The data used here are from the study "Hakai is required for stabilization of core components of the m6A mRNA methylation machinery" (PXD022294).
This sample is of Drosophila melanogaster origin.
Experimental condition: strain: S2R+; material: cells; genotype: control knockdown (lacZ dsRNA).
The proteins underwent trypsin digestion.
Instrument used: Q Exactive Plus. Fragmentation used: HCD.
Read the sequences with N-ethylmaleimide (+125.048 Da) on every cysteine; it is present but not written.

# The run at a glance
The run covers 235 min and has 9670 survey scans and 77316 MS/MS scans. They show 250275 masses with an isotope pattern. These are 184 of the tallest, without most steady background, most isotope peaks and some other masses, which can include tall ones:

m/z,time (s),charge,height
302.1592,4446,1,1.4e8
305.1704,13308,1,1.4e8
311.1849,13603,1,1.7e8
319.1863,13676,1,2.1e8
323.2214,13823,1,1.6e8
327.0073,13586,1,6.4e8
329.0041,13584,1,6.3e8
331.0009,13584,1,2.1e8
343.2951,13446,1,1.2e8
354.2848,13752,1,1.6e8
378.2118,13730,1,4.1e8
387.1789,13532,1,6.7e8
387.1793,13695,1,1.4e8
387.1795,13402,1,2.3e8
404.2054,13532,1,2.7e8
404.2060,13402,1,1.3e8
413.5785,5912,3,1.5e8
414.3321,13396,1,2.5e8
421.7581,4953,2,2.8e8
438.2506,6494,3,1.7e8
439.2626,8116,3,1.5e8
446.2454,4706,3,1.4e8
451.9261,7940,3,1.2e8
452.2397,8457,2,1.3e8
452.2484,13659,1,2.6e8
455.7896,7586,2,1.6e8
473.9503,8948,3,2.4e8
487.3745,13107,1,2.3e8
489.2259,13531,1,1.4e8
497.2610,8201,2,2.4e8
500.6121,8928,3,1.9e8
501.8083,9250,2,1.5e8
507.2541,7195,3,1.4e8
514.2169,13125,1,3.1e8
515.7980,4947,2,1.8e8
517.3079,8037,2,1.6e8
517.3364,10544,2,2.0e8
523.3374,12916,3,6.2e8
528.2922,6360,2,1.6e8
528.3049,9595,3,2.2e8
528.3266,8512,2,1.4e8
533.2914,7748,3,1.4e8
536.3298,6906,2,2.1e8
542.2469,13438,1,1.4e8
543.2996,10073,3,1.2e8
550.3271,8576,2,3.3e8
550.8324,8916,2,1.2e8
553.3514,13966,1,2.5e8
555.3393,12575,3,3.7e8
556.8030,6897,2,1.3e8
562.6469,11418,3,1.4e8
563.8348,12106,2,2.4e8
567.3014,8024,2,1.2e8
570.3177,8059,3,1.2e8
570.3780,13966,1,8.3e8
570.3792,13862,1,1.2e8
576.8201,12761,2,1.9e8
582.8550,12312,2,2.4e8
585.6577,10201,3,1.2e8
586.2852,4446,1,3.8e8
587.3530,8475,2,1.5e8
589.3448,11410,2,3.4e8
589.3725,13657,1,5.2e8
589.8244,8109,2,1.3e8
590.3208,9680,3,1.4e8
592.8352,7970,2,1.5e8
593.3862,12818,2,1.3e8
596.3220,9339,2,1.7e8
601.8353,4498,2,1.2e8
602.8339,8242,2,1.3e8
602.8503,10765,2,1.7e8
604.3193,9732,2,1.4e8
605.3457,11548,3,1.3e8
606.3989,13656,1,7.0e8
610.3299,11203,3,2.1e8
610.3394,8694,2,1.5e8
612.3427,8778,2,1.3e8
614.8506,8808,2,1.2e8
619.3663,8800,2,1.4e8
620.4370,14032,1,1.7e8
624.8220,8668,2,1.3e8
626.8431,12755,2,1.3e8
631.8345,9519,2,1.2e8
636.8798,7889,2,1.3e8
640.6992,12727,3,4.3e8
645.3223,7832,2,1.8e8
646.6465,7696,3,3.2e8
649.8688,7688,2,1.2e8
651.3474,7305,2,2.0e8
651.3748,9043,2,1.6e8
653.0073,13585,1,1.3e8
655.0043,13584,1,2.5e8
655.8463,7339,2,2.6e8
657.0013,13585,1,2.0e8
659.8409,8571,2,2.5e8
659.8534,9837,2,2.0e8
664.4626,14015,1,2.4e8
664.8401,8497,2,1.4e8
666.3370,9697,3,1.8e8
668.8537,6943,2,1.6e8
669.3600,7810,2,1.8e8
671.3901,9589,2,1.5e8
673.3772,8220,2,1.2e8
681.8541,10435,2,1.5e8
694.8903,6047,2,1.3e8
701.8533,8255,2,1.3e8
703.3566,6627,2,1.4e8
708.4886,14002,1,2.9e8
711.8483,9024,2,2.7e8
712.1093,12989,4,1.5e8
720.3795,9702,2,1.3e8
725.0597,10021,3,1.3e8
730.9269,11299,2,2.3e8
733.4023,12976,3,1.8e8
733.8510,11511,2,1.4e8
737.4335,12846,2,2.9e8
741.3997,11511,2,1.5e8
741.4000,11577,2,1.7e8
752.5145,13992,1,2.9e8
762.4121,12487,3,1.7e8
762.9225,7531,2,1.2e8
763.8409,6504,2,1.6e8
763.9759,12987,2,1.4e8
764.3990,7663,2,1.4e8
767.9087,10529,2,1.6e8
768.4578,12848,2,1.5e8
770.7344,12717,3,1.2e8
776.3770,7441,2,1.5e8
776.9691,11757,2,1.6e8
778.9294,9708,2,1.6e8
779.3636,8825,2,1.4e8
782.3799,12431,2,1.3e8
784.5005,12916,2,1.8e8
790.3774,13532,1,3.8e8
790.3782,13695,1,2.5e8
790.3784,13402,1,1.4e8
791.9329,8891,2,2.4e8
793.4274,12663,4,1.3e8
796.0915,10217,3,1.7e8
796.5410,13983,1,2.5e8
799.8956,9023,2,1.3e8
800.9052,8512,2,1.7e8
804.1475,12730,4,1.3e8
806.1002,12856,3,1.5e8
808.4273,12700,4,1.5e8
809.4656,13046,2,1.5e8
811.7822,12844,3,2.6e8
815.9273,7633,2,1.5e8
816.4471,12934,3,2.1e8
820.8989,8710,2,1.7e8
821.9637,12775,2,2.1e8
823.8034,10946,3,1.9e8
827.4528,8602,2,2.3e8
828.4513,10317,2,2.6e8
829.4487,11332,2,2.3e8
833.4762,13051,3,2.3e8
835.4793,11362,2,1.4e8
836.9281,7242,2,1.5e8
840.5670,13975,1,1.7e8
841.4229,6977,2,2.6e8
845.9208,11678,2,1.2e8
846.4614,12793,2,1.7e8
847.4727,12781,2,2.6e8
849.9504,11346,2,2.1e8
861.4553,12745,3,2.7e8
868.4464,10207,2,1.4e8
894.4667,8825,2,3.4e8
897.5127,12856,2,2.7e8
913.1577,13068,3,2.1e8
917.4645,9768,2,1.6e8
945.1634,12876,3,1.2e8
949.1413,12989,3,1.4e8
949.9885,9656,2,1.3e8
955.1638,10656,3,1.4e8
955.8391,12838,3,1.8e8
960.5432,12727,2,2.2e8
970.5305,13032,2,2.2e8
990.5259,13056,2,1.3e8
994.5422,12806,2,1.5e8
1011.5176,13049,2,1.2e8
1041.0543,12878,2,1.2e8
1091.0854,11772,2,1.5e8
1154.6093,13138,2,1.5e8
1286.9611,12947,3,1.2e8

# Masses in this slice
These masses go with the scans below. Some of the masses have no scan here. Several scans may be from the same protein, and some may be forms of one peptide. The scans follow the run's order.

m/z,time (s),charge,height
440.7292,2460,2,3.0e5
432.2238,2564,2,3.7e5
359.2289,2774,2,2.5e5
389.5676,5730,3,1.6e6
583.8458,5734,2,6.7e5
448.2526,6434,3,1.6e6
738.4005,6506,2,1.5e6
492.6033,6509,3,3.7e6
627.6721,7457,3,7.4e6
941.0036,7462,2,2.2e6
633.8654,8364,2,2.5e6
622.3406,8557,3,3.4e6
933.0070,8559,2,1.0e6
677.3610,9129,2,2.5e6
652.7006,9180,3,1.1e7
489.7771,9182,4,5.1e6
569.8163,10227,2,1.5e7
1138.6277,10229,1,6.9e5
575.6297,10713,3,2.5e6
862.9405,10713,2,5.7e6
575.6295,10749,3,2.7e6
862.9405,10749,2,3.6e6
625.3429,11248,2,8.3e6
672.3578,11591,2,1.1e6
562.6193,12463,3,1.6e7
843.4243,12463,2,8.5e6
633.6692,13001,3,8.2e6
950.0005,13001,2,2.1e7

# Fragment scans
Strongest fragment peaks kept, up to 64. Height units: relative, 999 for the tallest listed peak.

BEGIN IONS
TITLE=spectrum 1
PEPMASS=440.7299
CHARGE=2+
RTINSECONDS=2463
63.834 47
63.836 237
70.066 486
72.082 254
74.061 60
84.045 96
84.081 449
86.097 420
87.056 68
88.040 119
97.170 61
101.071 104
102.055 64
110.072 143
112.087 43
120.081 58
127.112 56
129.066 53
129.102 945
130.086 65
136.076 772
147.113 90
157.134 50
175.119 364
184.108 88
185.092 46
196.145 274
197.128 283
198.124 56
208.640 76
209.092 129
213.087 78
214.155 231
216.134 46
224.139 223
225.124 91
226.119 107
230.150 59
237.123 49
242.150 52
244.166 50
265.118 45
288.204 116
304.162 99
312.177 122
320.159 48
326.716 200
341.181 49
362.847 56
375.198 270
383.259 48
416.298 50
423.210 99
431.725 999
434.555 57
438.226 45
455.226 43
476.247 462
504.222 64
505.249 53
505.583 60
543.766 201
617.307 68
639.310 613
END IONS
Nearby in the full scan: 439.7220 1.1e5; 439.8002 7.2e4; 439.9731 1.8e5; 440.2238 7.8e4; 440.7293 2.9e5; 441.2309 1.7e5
Peak annotations:
175.119	y1
304.162	y2
375.198	y3
476.247	y4
639.310	y5
320.159	y5^2+
242.150	b2
224.139	b2-H2O
225.124	b2-NH3
101.071	a1
214.155	a2
431.725	precursor-H2O^2+
237.123	internal-YT-CO
265.118	internal-YT
74.061	imm T
84.045	imm E-H2O
86.097	imm L/I
102.055	imm E
112.087	imm R-NH3
136.076	imm Y
Rank 1: QLYTAER
Certainty: 0.99

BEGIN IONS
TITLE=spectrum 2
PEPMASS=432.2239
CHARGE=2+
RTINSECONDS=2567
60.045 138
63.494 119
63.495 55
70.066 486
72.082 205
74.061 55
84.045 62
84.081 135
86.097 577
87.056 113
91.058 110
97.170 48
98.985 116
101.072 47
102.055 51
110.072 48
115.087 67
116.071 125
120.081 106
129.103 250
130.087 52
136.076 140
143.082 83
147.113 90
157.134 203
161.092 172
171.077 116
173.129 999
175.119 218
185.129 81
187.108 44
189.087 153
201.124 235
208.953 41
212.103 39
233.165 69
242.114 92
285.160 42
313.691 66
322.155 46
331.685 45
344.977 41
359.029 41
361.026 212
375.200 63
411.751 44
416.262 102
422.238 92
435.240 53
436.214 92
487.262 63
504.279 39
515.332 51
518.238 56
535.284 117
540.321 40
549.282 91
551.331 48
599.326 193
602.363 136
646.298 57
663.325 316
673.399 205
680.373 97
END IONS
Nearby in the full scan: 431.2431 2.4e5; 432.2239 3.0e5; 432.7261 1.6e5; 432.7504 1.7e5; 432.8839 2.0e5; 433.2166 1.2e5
Peak annotations:
175.119	y1
322.155	y2
435.240	y3
549.282	y4
663.325	y5
201.124	b2
599.326	y5-CH4SO
646.298	y5-NH3
60.045	a1
173.129	a2
86.097	imm L/I
87.056	imm N
Rank 1: SLNNLM[Oxidation]R
Certainty: 0.85
Probably mixed in: STASVLQR/2 at m/z 431.24, with b2 189.087, y3 416.262, y4 515.332, y5 602.363, y6 673.399

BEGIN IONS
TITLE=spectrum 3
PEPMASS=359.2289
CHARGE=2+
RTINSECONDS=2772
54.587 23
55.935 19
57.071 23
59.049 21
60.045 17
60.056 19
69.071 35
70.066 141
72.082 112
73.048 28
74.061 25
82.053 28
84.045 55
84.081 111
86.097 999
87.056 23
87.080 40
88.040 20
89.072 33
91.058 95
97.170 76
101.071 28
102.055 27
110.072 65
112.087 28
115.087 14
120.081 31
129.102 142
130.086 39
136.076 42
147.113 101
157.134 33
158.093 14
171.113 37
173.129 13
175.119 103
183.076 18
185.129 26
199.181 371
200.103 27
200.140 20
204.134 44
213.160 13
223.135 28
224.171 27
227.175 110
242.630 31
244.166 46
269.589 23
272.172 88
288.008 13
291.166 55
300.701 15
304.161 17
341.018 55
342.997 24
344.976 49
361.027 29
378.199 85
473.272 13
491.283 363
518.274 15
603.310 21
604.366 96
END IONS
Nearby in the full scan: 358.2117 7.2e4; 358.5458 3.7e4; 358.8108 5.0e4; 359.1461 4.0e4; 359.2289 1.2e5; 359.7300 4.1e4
Peak annotations:
147.113	y1
204.134	y2
291.166	y3
378.199	y4
491.283	y5
604.366	y6
227.175	b2
129.102	y1-H2O
130.086	y1-NH3
473.272	y5-H2O
199.181	a2
60.045	imm S
84.081	imm K-NH3
86.097	imm L/I
Rank 1: IILSSGK
Certainty: 0.95

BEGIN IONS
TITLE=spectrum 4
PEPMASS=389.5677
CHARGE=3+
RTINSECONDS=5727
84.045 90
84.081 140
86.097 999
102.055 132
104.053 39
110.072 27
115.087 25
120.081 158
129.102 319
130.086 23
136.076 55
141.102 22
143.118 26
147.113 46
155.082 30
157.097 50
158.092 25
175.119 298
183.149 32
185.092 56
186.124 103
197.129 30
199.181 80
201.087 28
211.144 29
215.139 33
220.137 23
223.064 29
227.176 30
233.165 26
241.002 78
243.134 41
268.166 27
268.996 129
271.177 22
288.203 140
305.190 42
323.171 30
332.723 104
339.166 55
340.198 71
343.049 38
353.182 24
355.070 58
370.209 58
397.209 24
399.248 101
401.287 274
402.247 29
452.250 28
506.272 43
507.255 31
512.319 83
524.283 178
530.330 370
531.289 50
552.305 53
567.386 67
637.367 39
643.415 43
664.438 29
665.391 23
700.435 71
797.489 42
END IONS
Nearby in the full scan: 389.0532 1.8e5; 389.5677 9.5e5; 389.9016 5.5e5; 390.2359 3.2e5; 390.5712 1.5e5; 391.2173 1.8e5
Peak annotations:
175.119	y1
288.203	y2
401.287	y3
530.330	y4
643.415	y5
700.435	y6
797.489	y7
399.248	y7^2+
186.124	b2
370.209	b4
524.283	b6
637.367	b7
158.092	y1-NH3
271.177	y2-NH3
512.319	y4-H2O
353.182	b4-NH3
506.272	b6-H2O
507.255	b6-NH3
155.082	internal-PG
157.097	internal-PS-CO
185.092	internal-PS
199.181	internal-LI-CO
215.139	internal-LE-CO
227.176	internal-LI
243.134	internal-LE
268.166	internal-PGL
339.166	internal-PSPG
397.209	internal-PGLE
452.250	internal-PSPGL
84.045	imm E-H2O
84.081	imm K-NH3
86.097	imm L/I
102.055	imm E
Rank 1: GKPSPGLELIR
Certainty: 0.98

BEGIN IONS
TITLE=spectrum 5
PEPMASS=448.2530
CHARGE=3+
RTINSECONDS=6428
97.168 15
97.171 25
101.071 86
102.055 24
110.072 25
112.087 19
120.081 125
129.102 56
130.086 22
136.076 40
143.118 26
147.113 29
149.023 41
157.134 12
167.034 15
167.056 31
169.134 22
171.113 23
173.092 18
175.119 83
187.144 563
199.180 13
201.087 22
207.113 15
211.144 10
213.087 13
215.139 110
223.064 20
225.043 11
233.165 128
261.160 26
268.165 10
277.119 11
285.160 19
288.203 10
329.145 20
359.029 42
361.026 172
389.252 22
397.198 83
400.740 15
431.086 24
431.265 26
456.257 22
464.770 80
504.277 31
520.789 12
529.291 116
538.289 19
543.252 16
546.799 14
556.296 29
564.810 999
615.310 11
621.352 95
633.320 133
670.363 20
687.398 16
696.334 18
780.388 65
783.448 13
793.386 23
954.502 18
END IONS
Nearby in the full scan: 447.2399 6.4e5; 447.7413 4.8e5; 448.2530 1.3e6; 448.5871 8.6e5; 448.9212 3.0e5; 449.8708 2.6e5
Peak annotations:
175.119	y1
400.740	y6^2+
464.770	y7^2+
529.291	y8^2+
564.810	y9^2+
621.352	y10^2+
215.139	b2
670.363	y5-NH3
783.448	y6-NH3
456.257	y7-NH3^2+
556.296	y9-NH3^2+
268.165	b3-H2O
187.144	a2
173.092	internal-AE-CO
201.087	internal-AE
329.145	internal-AEQ
101.071	imm Q
102.055	imm E
112.087	imm R-NH3
Rank 1: TLAEQINELRR
Certainty: 0.99

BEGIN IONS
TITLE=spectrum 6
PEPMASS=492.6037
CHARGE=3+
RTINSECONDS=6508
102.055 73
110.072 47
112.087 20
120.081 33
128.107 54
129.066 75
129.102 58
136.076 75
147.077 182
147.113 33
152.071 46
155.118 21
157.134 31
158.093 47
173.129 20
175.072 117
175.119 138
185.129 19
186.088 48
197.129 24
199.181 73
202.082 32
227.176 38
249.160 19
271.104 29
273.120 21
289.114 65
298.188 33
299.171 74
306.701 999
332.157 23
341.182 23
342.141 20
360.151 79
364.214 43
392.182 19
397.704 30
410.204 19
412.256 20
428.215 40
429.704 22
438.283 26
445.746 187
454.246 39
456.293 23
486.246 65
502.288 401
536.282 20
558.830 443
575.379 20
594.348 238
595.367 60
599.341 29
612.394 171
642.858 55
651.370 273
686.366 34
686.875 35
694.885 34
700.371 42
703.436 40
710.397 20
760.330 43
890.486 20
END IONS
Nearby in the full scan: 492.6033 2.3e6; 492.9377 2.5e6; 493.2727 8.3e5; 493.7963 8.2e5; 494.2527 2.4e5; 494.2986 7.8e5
Peak annotations:
175.119	y1
612.394	y5
306.701	y5^2+
364.214	y6^2+
890.486	y7
445.746	y7^2+
502.288	y8^2+
558.830	y9^2+
594.348	y10^2+
651.370	y11^2+
694.885	y12^2+
175.072	b2
289.114	b3
360.151	b4
158.093	y1-NH3
595.367	y5-NH3
298.188	y5-NH3^2+
710.397	y6-NH3
642.858	y11-NH3^2+
686.366	y12-NH3^2+
271.104	b3-H2O
342.141	b4-H2O
147.077	a2
332.157	a4
157.134	internal-AL-CO
185.129	internal-AL
186.088	internal-NA
199.181	internal-LL-CO
202.082	internal-SN
227.176	internal-LL
273.120	internal-SNA
299.171	internal-NAL
392.182	internal-LYD
412.256	internal-NALL
438.283	internal-PALR
112.087	imm R-NH3
136.076	imm Y
Rank 1: SSNALLYDPALRR
Certainty: 0.99

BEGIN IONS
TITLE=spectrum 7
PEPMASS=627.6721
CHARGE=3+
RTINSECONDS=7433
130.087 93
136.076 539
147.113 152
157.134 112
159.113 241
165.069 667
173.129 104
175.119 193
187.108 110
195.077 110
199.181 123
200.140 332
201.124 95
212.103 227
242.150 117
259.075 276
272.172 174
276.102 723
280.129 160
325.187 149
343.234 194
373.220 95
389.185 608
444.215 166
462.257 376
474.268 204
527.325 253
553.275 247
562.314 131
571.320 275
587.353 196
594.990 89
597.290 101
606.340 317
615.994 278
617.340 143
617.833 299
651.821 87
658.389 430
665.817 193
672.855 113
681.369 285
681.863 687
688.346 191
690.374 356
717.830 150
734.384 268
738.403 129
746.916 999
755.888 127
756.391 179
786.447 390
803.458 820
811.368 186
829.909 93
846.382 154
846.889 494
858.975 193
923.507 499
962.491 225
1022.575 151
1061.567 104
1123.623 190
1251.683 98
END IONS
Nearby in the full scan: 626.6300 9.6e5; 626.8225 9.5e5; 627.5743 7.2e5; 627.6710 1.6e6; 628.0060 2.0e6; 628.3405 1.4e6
Peak annotations:
175.119	y1
272.172	y2
373.220	y3
474.268	y4
587.353	y5
658.389	y6
786.447	y7
923.507	y8
462.257	y8^2+
1022.575	y9
1123.623	y10
562.314	y10^2+
1251.683	y11
690.374	y12^2+
746.916	y13^2+
803.458	y14^2+
276.102	b2
389.185	b3
617.340	y11-H2O^2+
617.833	y11-NH3^2+
681.369	y12-H2O^2+
681.863	y12-NH3^2+
738.403	y13-NH3^2+
858.975	y15-NH3^2+
212.103	b2-CH4SO
259.075	b2-NH3
325.187	b3-CH4SO
606.340	precursor-CH4SO^3+
173.129	internal-TV-CO
201.124	internal-TV
242.150	internal-QL
Rank 1: M[Oxidation]QLLQQTVHQALTTPR
Certainty: 0.99

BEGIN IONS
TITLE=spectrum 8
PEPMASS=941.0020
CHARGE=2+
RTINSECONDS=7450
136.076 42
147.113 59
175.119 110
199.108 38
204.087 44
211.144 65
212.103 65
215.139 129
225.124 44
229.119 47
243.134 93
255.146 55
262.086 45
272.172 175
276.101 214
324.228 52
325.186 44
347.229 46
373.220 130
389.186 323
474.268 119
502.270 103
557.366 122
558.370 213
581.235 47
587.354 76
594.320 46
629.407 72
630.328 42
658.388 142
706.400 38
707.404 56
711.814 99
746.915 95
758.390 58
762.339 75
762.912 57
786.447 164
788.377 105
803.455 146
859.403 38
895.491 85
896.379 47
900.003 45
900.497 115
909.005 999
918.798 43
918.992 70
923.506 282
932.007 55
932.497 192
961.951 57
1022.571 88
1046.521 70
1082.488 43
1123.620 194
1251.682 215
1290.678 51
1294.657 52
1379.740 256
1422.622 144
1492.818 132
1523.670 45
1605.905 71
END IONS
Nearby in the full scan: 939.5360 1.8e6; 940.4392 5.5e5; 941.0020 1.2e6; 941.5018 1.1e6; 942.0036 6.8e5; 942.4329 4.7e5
Same neutral mass as scan 7, at another charge and at about the same time. The peaks in common include scan 7's y6, y7, y8, y9, y10, y11, y13^2+ and y14^2+.
Peak annotations:
175.119	y1
272.172	y2
373.220	y3
474.268	y4
587.354	y5
658.388	y6
786.447	y7
923.506	y8
1022.571	y9
1123.620	y10
1251.682	y11
1379.740	y12
1492.818	y13
746.915	y13^2+
1605.905	y14
803.455	y14^2+
276.101	b2
389.186	b3
502.270	b4
630.328	b5
758.390	b6
1294.657	b11
255.146	y2-NH3
212.103	b2-CH4SO
325.186	b3-CH4SO
909.005	precursor-CH4SO^2+
932.007	precursor-H2O^2+
932.497	precursor-NH3^2+
199.108	internal-TP
215.139	internal-LT
Rank 1: M[Oxidation]QLLQQTVHQALTTPR
Certainty: 0.99

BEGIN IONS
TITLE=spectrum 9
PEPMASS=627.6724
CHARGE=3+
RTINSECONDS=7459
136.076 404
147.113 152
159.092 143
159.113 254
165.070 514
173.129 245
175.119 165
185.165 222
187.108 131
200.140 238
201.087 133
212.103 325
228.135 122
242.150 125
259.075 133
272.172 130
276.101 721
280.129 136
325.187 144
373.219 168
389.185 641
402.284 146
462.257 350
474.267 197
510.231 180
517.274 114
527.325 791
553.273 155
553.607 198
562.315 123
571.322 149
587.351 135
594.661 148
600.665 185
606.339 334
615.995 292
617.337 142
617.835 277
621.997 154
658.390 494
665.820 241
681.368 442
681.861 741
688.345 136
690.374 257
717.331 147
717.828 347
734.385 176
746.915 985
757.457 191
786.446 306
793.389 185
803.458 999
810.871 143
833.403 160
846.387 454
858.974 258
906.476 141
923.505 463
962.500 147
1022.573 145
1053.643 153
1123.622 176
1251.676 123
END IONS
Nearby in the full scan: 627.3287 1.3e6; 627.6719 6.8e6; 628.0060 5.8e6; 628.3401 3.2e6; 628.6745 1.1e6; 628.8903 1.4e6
The same precursor as scan 7 and at about the same time. Recurring here: that scan's y8^2+, y9, y10, y10^2+, y11, y12^2+, y13^2+ and y14^2+.
Peak annotations:
175.119	y1
272.172	y2
373.219	y3
474.267	y4
587.351	y5
658.390	y6
786.446	y7
923.505	y8
462.257	y8^2+
1022.573	y9
1123.622	y10
562.315	y10^2+
1251.676	y11
690.374	y12^2+
746.915	y13^2+
803.458	y14^2+
276.101	b2
389.185	b3
906.476	y8-NH3
617.337	y11-H2O^2+
617.835	y11-NH3^2+
681.368	y12-H2O^2+
681.861	y12-NH3^2+
858.974	y15-NH3^2+
212.103	b2-CH4SO
259.075	b2-NH3
325.187	b3-CH4SO
606.339	precursor-CH4SO^3+
621.997	precursor-NH3^3+
242.150	internal-QL
Rank 1: M[Oxidation]QLLQQTVHQALTTPR
Certainty: 0.99

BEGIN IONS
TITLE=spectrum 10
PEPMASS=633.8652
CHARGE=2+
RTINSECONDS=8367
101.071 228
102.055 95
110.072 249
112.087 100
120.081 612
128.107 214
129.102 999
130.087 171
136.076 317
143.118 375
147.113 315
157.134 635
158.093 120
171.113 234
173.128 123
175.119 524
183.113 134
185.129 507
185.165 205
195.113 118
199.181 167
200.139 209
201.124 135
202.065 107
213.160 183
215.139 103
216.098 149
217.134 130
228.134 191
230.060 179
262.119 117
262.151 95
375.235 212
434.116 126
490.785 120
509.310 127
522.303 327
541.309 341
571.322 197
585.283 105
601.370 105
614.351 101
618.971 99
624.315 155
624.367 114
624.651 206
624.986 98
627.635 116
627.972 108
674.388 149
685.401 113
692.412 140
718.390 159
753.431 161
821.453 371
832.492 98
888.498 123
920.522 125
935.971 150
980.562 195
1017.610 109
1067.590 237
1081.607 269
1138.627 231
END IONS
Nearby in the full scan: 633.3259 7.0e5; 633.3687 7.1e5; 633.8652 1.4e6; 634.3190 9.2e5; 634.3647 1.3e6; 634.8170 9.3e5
Peak annotations:
175.119	y1
375.235	y3
674.388	y6
821.453	y7
920.522	y8
1067.590	y9
1138.627	y10
200.139	b2
158.093	y1-NH3
183.113	b2-NH3
112.087	imm R-NH3
120.081	imm F
Rank 1: KAFVFALDTVR
Certainty: 0.99

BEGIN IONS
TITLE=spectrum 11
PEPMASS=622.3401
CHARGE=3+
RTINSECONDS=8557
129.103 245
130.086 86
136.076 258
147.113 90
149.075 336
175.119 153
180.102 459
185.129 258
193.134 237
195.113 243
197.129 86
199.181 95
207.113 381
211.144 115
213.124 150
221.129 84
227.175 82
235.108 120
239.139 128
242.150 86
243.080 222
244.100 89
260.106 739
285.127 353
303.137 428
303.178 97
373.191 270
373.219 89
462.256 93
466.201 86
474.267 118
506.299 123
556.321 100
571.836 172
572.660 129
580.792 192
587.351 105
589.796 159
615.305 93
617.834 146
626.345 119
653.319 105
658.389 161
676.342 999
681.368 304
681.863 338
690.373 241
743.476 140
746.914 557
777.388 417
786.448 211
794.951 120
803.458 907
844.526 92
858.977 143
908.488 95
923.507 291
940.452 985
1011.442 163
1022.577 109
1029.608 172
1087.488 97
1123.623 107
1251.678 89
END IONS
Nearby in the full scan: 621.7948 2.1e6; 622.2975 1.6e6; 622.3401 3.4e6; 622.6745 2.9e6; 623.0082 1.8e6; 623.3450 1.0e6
Against scan 8, this peptide measures about 15.99 Da lighter. Shared peaks include that scan's y5, y6, y7, y8, y9, y10, y11 and y14^2+. Moved by the same mass: that scan's b2 to 260.106, b3 to 373.191.
Peak annotations:
175.119	y1
373.219	y3
474.267	y4
587.351	y5
658.389	y6
786.448	y7
923.507	y8
462.256	y8^2+
1022.577	y9
1123.623	y10
1251.678	y11
626.345	y11^2+
690.373	y12^2+
803.458	y14^2+
260.106	b2
373.191	b3
617.834	y11-NH3^2+
681.368	y12-H2O^2+
681.863	y12-NH3^2+
794.951	y14-NH3^2+
858.977	y15-NH3^2+
243.080	b2-NH3
Rank 1: MQLLQQTVHQALTTPR
Certainty: 0.99

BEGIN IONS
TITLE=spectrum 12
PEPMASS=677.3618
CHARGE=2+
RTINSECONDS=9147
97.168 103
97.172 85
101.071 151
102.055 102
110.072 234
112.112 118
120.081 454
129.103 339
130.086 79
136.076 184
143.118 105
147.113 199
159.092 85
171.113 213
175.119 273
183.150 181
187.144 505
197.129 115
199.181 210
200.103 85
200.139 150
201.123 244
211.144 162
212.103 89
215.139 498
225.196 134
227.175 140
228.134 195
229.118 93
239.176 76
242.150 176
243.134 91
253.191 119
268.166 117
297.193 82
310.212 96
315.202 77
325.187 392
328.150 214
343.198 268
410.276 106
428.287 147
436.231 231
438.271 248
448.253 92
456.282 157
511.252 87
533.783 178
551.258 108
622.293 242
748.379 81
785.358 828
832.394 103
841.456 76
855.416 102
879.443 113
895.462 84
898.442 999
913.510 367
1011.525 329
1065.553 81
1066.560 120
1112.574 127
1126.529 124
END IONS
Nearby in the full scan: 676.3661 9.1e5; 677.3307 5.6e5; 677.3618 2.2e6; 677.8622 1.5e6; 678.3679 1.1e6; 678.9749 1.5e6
Peak annotations:
175.119	y1
436.231	y3
551.258	y4
622.293	y5
785.358	y6
898.442	y7
1011.525	y8
1112.574	y9
171.113	b2
242.150	b3
343.198	b4
456.282	b5
1065.553	b10
325.187	b4-H2O
438.271	b5-H2O
143.118	a2
315.202	a4
428.287	a5
187.144	internal-TI-CO
197.129	internal-TI-H2O
199.181	internal-II-CO
215.139	internal-TI
227.175	internal-II
120.081	imm F
136.076	imm Y
Rank 1: LGATIIYADFNR
Certainty: 0.99

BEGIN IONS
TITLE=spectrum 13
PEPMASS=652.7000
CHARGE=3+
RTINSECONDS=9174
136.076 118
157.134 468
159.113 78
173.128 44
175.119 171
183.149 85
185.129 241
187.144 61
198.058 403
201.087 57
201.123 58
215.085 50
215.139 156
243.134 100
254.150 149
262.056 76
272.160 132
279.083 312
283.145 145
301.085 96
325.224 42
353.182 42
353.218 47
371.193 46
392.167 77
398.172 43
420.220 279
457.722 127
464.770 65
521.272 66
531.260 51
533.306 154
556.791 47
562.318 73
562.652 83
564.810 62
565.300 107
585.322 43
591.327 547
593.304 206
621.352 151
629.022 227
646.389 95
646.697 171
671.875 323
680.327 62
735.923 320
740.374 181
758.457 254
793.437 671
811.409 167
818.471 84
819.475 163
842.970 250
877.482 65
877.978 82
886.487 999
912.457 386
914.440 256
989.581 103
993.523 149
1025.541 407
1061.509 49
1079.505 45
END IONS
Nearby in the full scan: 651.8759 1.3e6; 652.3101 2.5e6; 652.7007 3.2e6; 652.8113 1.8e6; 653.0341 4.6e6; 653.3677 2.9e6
Compared with scan 5, this peptide measures about 613.34 Da heavier. Shared peaks include scan 5's y1, y7^2+, y9^2+ and y10^2+.
Peak annotations:
175.119	y1
464.770	y7^2+
564.810	y9^2+
621.352	y10^2+
671.875	y11^2+
735.923	y12^2+
793.437	y13^2+
842.970	y14^2+
562.318	y14^3+
886.487	y15^2+
591.327	y15^3+
629.022	y16^3+
185.129	b2
272.160	b3
877.482	y15-H2O^2+
877.978	y15-NH3^2+
254.150	b3-H2O
353.218	b4-H2O
157.134	a2
646.697	precursor-H2O^3+
173.128	internal-LS-CO
187.144	internal-TL-CO
201.087	internal-AE
201.123	internal-LS
215.139	internal-TL
243.134	internal-EL
353.182	internal-EQI-H2O
371.193	internal-EQI
562.652	y14^3+ isotope
Rank 1: ALSVDKTLAEQINELRR
Certainty: 0.99
Probably mixed in: M[Oxidation]MITAFPSSFR/2 at m/z 652.31, with b2 279.083, b3 392.167, y5 593.304, y6 740.374, y7 811.409, y8 912.457, y9 1025.541

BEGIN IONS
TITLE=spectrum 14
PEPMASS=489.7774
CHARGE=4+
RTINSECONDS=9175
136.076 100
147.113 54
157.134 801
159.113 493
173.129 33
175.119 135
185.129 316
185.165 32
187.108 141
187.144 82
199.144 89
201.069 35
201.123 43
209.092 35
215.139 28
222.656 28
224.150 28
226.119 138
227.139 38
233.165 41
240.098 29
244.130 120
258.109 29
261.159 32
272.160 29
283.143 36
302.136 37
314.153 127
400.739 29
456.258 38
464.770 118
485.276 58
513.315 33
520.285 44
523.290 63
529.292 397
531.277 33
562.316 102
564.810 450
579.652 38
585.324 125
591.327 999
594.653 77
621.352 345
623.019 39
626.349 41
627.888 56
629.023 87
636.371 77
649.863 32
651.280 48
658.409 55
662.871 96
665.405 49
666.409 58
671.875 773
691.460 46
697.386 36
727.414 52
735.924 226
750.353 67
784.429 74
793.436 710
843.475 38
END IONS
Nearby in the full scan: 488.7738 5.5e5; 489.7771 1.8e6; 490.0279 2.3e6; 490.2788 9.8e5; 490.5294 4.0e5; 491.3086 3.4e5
Same neutral mass as scan 13, in a different charge state and at about the same time. Shared peaks include that scan's y9^2+, y10^2+, y11^2+, y12^2+, y13^2+, y14^3+, y15^3+ and y16^3+.
Peak annotations:
175.119	y1
222.656	y3^2+
400.739	y6^2+
464.770	y7^2+
529.292	y8^2+
564.810	y9^2+
621.352	y10^2+
671.875	y11^2+
735.924	y12^2+
793.436	y13^2+
562.316	y14^3+
591.327	y15^3+
629.023	y16^3+
185.129	b2
272.160	b3
456.258	y7-NH3^2+
520.285	y8-H2O^2+
662.871	y11-H2O^2+
727.414	y12-NH3^2+
784.429	y13-H2O^2+
697.386	b7-H2O
626.349	b12-H2O^2+
157.134	a2
485.276	precursor-H2O^4+
159.113	internal-SV-CO
173.129	internal-LS-CO
187.108	internal-SV
187.144	internal-TL-CO
201.123	internal-LS
215.139	internal-TL
240.098	internal-EQ-H2O
244.130	internal-DK
258.109	internal-EQ
302.136	internal-SVD
Rank 1: ALSVDKTLAEQINELRR
Certainty: 0.99

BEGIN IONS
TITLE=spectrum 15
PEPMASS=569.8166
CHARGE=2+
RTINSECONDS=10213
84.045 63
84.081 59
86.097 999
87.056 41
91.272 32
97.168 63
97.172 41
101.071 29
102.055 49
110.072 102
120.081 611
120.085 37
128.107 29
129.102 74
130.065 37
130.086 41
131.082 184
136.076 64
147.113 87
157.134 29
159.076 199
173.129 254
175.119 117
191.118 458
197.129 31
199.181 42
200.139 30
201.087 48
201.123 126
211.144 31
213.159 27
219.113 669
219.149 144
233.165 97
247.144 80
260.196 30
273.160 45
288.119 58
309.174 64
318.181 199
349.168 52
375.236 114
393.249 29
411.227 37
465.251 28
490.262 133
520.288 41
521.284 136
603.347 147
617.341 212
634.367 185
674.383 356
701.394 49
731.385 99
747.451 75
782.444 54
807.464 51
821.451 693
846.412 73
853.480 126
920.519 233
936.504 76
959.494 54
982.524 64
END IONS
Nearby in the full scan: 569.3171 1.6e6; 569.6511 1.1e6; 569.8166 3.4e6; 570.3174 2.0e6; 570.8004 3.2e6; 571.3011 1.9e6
Compared with scan 10, this peptide measures about 128.10 Da lighter. The peaks in common include scan 10's y1, y3, y6, y7 and y8.
Peak annotations:
175.119	y1
375.236	y3
490.262	y4
603.347	y5
674.383	y6
821.451	y7
411.227	y7^2+
920.519	y8
219.113	b2
318.181	b3
465.251	b4
191.118	a2
173.129	internal-TV-CO
201.123	internal-TV
219.149	internal-FV-CO
247.144	internal-FV
86.097	imm L/I
120.081	imm F
Rank 1: AFVFALDTVR
Certainty: 0.99
Probably mixed in: HALAQLLIDNPPFTR/3 at m/z 569.32, with y4 520.288, b5 521.284, y5 617.341, b6 634.367, y6 731.385, b7 747.451, y7 846.412, y8 959.494

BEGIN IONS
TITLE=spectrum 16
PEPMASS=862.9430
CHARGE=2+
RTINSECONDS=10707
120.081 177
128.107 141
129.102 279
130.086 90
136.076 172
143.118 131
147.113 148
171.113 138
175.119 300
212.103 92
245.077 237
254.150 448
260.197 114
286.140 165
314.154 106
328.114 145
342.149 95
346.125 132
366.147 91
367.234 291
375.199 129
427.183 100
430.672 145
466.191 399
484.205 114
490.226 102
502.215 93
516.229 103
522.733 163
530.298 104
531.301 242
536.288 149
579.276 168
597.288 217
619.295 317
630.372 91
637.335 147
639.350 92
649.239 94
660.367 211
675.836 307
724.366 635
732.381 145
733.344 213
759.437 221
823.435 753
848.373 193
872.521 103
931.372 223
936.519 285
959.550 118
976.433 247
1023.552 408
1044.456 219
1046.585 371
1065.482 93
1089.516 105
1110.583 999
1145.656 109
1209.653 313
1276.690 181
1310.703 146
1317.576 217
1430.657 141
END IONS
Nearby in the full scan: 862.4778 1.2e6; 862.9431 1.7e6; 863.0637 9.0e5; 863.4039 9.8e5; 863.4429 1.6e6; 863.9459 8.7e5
Peak annotations:
175.119	y1
536.288	y4
637.335	y5
724.366	y6
823.435	y7
936.519	y8
1023.552	y9
1110.583	y10
1209.653	y11
1310.703	y12
171.113	b2
286.140	b3
516.229	b5
660.367	y6-CH4SO
759.437	y7-CH4SO
872.521	y8-CH4SO
959.550	y9-CH4SO
1046.585	y10-CH4SO
1145.656	y11-CH4SO
597.288	b6-H2O
143.118	a2
328.114	internal-DET-H2O
346.125	internal-DET
Rank 1: GIDETVSSIVSTTM[Oxidation]IR
Certainty: 0.99

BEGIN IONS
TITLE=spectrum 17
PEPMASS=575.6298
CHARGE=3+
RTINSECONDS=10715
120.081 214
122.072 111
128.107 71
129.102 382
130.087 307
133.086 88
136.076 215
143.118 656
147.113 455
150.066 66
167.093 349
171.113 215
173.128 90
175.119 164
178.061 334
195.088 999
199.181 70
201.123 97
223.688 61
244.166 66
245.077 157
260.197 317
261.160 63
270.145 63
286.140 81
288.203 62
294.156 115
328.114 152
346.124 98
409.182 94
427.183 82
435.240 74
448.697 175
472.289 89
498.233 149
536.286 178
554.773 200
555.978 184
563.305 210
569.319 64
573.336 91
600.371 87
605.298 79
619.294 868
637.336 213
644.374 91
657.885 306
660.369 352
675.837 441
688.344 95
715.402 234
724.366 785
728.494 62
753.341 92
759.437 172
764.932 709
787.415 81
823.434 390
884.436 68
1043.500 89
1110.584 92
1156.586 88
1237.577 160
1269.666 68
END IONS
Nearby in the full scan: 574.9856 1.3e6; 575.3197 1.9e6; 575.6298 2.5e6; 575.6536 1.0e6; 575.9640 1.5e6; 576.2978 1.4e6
The same neutral mass as scan 16, in a different charge state and at about the same time. The peaks in common include that scan's b2, b3, y1, y4, y5, y6, y7 and y10.
Peak annotations:
175.119	y1
288.203	y2
435.240	y3
536.286	y4
637.336	y5
724.366	y6
823.434	y7
1110.584	y10
171.113	b2
286.140	b3
472.289	y4-CH4SO
573.336	y5-CH4SO
660.369	y6-CH4SO
759.437	y7-CH4SO
884.436	b9-H2O
143.118	a2
328.114	internal-DET-H2O
346.124	internal-DET
Rank 1: GIDETVSSIVSTTM[Oxidation]IR
Certainty: 0.99
Probably mixed in: GHVDDRTDVLELLLK/3 at m/z 574.99, with y1 147.113, b2 195.088, y2 260.197, b3 294.156, b4 409.182, y6 728.494, b11 1237.577

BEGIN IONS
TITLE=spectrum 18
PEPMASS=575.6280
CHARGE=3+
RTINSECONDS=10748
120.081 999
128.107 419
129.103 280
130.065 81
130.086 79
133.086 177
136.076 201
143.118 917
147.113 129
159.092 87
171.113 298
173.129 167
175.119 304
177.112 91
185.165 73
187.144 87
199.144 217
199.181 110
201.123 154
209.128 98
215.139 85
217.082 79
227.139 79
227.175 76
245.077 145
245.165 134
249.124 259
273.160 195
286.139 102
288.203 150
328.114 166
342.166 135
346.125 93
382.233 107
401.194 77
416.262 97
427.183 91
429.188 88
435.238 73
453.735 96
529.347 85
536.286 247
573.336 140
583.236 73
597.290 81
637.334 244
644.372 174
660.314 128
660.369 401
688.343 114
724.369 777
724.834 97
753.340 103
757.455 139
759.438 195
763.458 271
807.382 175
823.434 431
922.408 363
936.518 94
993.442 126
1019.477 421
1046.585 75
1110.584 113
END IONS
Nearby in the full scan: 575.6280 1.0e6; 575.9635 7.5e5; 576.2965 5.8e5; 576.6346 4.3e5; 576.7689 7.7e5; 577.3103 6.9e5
The same precursor as scan 17. Shared peaks include scan 17's y1, y2, y3, y4, y5, y6, y7 and y10.
Peak annotations:
175.119	y1
288.203	y2
435.238	y3
536.286	y4
637.334	y5
724.369	y6
823.434	y7
936.518	y8
1110.584	y10
171.113	b2
286.139	b3
573.336	y5-CH4SO
660.369	y6-CH4SO
759.438	y7-CH4SO
1046.585	y10-CH4SO
597.290	b6-H2O
143.118	a2
328.114	internal-DET-H2O
346.125	internal-DET
Rank 1: GIDETVSSIVSTTM[Oxidation]IR
Certainty: 0.99

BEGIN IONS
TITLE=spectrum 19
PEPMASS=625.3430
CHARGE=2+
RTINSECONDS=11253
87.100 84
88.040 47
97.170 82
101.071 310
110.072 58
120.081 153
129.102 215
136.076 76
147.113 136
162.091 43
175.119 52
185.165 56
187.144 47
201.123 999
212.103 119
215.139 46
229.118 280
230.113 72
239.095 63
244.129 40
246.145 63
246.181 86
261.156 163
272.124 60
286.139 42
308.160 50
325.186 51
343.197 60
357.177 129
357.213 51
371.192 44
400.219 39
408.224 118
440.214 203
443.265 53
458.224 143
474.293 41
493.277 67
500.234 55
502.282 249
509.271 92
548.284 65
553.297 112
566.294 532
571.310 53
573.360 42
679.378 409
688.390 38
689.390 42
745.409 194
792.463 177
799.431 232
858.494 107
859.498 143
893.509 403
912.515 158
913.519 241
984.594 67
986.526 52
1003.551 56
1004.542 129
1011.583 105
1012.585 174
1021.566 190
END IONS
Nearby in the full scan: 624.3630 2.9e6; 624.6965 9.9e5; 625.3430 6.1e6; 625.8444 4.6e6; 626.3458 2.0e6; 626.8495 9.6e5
Peak annotations:
147.113	y1
261.156	y2
408.224	y3
509.271	y4
566.294	y5
679.378	y6
792.463	y7
893.509	y8
1021.566	y9
229.118	b2
357.177	b3
458.224	b4
571.310	b5
129.102	y1-H2O
244.129	y2-NH3
548.284	y5-H2O
1003.551	y9-H2O
1004.542	y9-NH3
502.282	y9-H2O^2+
440.214	b4-H2O
553.297	b5-H2O
88.040	a1
201.123	a2
187.144	internal-TL-CO
212.103	internal-QT-H2O
215.139	internal-TL
230.113	internal-QT
325.186	internal-IQT-H2O
343.197	internal-IQT
101.071	imm Q
120.081	imm F
Rank 1: DIQTLLGTFNK
Certainty: 0.99

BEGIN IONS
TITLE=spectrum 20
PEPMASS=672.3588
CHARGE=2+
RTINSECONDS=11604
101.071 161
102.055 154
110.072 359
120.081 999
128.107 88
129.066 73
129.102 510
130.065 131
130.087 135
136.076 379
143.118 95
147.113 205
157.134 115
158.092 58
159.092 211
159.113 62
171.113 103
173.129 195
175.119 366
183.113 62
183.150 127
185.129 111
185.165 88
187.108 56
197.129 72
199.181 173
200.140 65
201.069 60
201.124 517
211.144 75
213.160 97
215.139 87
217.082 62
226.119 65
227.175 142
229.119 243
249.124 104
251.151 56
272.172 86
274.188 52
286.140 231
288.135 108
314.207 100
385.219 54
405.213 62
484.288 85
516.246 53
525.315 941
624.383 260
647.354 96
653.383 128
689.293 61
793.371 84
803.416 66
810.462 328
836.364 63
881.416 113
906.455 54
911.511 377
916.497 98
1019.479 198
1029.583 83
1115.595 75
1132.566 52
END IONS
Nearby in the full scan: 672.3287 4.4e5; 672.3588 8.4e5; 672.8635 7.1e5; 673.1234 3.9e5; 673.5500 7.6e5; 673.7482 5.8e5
Peak annotations:
175.119	y1
274.188	y2
525.315	y5
624.383	y6
810.462	y7
911.511	y8
1115.595	y10
229.119	b2
286.140	b3
158.092	y1-NH3
516.246	b5-H2O
201.124	a2
143.118	internal-LG-CO
171.113	internal-LG
197.129	internal-VP
249.124	internal-FT
288.135	internal-TW
120.081	imm F
159.092	imm W
Rank 1: DLGFTWVPPGVR
Certainty: 0.99
Probably mixed in: SLLLLEDELVAK/2 at m/z 671.89, with y1 147.113, b3 314.207, y7 803.416, y8 916.497, y9 1029.583

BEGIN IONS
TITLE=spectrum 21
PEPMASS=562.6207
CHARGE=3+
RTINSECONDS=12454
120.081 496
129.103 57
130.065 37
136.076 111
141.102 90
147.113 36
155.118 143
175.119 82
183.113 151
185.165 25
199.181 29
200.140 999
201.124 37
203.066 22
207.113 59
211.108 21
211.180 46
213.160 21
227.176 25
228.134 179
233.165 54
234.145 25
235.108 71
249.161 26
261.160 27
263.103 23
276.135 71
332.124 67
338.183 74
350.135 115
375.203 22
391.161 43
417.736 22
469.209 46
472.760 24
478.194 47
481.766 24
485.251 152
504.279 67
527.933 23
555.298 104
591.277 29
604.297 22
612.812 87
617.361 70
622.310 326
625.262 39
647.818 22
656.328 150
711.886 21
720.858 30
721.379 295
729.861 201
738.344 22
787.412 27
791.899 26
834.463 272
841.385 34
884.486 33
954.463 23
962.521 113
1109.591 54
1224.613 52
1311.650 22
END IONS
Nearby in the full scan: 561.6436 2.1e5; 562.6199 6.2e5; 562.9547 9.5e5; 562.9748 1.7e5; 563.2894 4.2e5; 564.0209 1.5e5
Peak annotations:
175.119	y1
338.183	y2
485.251	y3
622.310	y4
721.379	y5
834.463	y6
417.736	y6^2+
962.521	y7
481.766	y7^2+
1109.591	y8
555.298	y8^2+
1224.613	y9
612.812	y9^2+
1311.650	y10
656.328	y10^2+
729.861	y11^2+
228.134	b2
375.203	b3
604.297	y9-NH3^2+
647.818	y10-NH3^2+
720.858	y11-H2O^2+
211.108	b2-NH3
200.140	a2
185.165	internal-IV-CO
203.066	internal-SD
207.113	internal-FS-CO
213.160	internal-IV
233.165	internal-IF-CO
235.108	internal-FS
261.160	internal-IF
263.103	internal-DF
276.135	internal-FQ
332.124	internal-FSD-H2O
350.135	internal-FSD
391.161	internal-DFQ
478.194	internal-SDFQ
120.081	imm F
136.076	imm Y
Rank 1: NIFSDFQIVHFYR
Certainty: 0.99

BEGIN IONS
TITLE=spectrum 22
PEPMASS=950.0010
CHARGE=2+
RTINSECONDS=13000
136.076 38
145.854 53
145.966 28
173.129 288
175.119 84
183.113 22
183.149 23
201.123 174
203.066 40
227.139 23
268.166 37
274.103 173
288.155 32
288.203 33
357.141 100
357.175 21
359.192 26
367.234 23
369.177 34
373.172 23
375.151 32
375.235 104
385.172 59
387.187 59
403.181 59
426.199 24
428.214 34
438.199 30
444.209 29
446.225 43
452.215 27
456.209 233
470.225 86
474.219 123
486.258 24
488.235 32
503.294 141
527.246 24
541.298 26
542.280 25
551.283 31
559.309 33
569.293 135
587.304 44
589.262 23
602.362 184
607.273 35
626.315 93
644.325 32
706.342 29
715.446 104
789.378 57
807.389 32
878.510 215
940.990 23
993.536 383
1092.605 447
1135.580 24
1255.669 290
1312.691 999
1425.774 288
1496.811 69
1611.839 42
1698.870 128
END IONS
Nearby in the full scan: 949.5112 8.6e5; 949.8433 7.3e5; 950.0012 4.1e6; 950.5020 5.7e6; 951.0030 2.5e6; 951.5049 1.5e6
Peak annotations:
175.119	y1
288.203	y2
375.235	y3
503.294	y4
602.362	y5
715.446	y6
878.510	y7
993.536	y8
1092.605	y9
1255.669	y10
1312.691	y11
1425.774	y12
1496.811	y13
1611.839	y14
1698.870	y15
201.123	b2
288.155	b3
403.181	b4
474.219	b5
587.304	b6
644.325	b7
807.389	b8
183.113	b2-H2O
385.172	b4-H2O
456.209	b5-H2O
569.293	b6-H2O
626.315	b7-H2O
789.378	b8-H2O
173.129	a2
446.225	a5
559.309	a6
940.990	precursor-H2O^2+
203.066	internal-SD
274.103	internal-SDA
357.175	internal-DALG
373.172	internal-VSDA
387.187	internal-SDAL
136.076	imm Y
Rank 1: TVSDALGYVDYIVQSLR
Certainty: 0.99

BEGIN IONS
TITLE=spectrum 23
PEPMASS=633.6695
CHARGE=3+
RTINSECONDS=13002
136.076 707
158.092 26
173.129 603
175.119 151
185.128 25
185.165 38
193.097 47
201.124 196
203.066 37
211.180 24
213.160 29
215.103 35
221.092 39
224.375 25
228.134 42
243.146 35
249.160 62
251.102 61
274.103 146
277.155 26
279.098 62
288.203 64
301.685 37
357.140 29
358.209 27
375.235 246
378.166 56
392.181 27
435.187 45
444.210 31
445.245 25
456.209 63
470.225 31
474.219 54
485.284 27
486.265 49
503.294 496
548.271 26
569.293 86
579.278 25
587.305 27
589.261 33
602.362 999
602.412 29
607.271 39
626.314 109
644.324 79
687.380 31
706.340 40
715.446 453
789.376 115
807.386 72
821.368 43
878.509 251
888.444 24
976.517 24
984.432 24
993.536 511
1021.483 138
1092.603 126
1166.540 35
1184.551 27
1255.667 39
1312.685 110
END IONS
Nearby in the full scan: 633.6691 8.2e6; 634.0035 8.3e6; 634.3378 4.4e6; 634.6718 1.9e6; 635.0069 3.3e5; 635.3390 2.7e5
Same neutral mass as scan 22, at another charge and at about the same time. The peaks in common include that scan's y4, y5, y6, y7, y8, y9, y10 and y11.
Peak annotations:
175.119	y1
288.203	y2
375.235	y3
503.294	y4
602.362	y5
301.685	y5^2+
715.446	y6
878.509	y7
993.536	y8
1092.603	y9
1255.667	y10
1312.685	y11
201.124	b2
474.219	b5
587.305	b6
644.324	b7
807.386	b8
1021.483	b10
1184.551	b11
158.092	y1-NH3
358.209	y3-NH3
485.284	y4-H2O
486.265	y4-NH3
243.146	y4-H2O^2+
976.517	y8-NH3
456.209	b5-H2O
569.293	b6-H2O
626.314	b7-H2O
789.376	b8-H2O
888.444	b9-H2O
1166.540	b11-H2O
173.129	a2
185.128	internal-AL
185.165	internal-IV-CO
193.097	internal-GY-CO
203.066	internal-SD
213.160	internal-IV
215.103	internal-VD
221.092	internal-GY
228.134	internal-VQ
249.160	internal-YI-CO
251.102	internal-DY-CO
274.103	internal-SDA
277.155	internal-YI
279.098	internal-DY
378.166	internal-YVD
392.181	internal-DYI
435.187	internal-GYVD
136.076	imm Y
Rank 1: TVSDALGYVDYIVQSLR
Certainty: 0.99

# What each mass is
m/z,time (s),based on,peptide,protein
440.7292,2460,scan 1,QLYTAER,PolE1
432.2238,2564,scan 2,SLNNLM[Oxidation]R,PolE1
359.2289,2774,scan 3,IILSSGK,PolE1
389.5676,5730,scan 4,GKPSPGLELIR,PolE1
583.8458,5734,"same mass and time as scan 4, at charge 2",GKPSPGLELIR,PolE1
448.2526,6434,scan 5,TLAEQINELRR,PolE1
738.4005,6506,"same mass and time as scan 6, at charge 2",SSNALLYDPALRR,PolE1
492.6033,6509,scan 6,SSNALLYDPALRR,PolE1
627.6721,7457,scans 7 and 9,M[Oxidation]QLLQQTVHQALTTPR,PolE1
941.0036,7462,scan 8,M[Oxidation]QLLQQTVHQALTTPR,PolE1
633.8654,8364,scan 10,KAFVFALDTVR,PolE1
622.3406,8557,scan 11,MQLLQQTVHQALTTPR,PolE1
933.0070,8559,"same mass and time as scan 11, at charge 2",MQLLQQTVHQALTTPR,PolE1
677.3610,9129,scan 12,LGATIIYADFNR,PolE1
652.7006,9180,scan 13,ALSVDKTLAEQINELRR,PolE1
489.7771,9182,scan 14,ALSVDKTLAEQINELRR,PolE1
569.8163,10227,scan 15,AFVFALDTVR,PolE1
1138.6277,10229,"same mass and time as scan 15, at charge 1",AFVFALDTVR,PolE1
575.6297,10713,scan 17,GIDETVSSIVSTTM[Oxidation]IR,PolE1
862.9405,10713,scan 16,GIDETVSSIVSTTM[Oxidation]IR,PolE1
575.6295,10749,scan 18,GIDETVSSIVSTTM[Oxidation]IR,PolE1
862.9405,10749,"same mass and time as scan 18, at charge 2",GIDETVSSIVSTTM[Oxidation]IR,PolE1
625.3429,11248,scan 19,DIQTLLGTFNK,PolE1
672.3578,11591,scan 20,DLGFTWVPPGVR,Lmpt
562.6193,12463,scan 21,NIFSDFQIVHFYR,PolE1
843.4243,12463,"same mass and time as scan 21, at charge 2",NIFSDFQIVHFYR,PolE1
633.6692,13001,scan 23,TVSDALGYVDYIVQSLR,PolE1
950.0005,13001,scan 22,TVSDALGYVDYIVQSLR,PolE1

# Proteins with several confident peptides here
- Scans 1, 2, 3, 4, 5, 6, 7, 8, 9, 10, 11, 12, 13, 14, 15, 16, 17, 18, 19, 21, 22 and 23: 15 peptides of DNA polymerase epsilon catalytic subunit 1 (PolE1, Q9VCN1). These scans cover residues 1512-1522, 1531-1537, 1816-1828, 1832-1851, 1864-1882, 1884-1900, 1937-1952, 2051-2061, 2066-2082, 2204-2214 and 2221-2236 of its 2236 residues.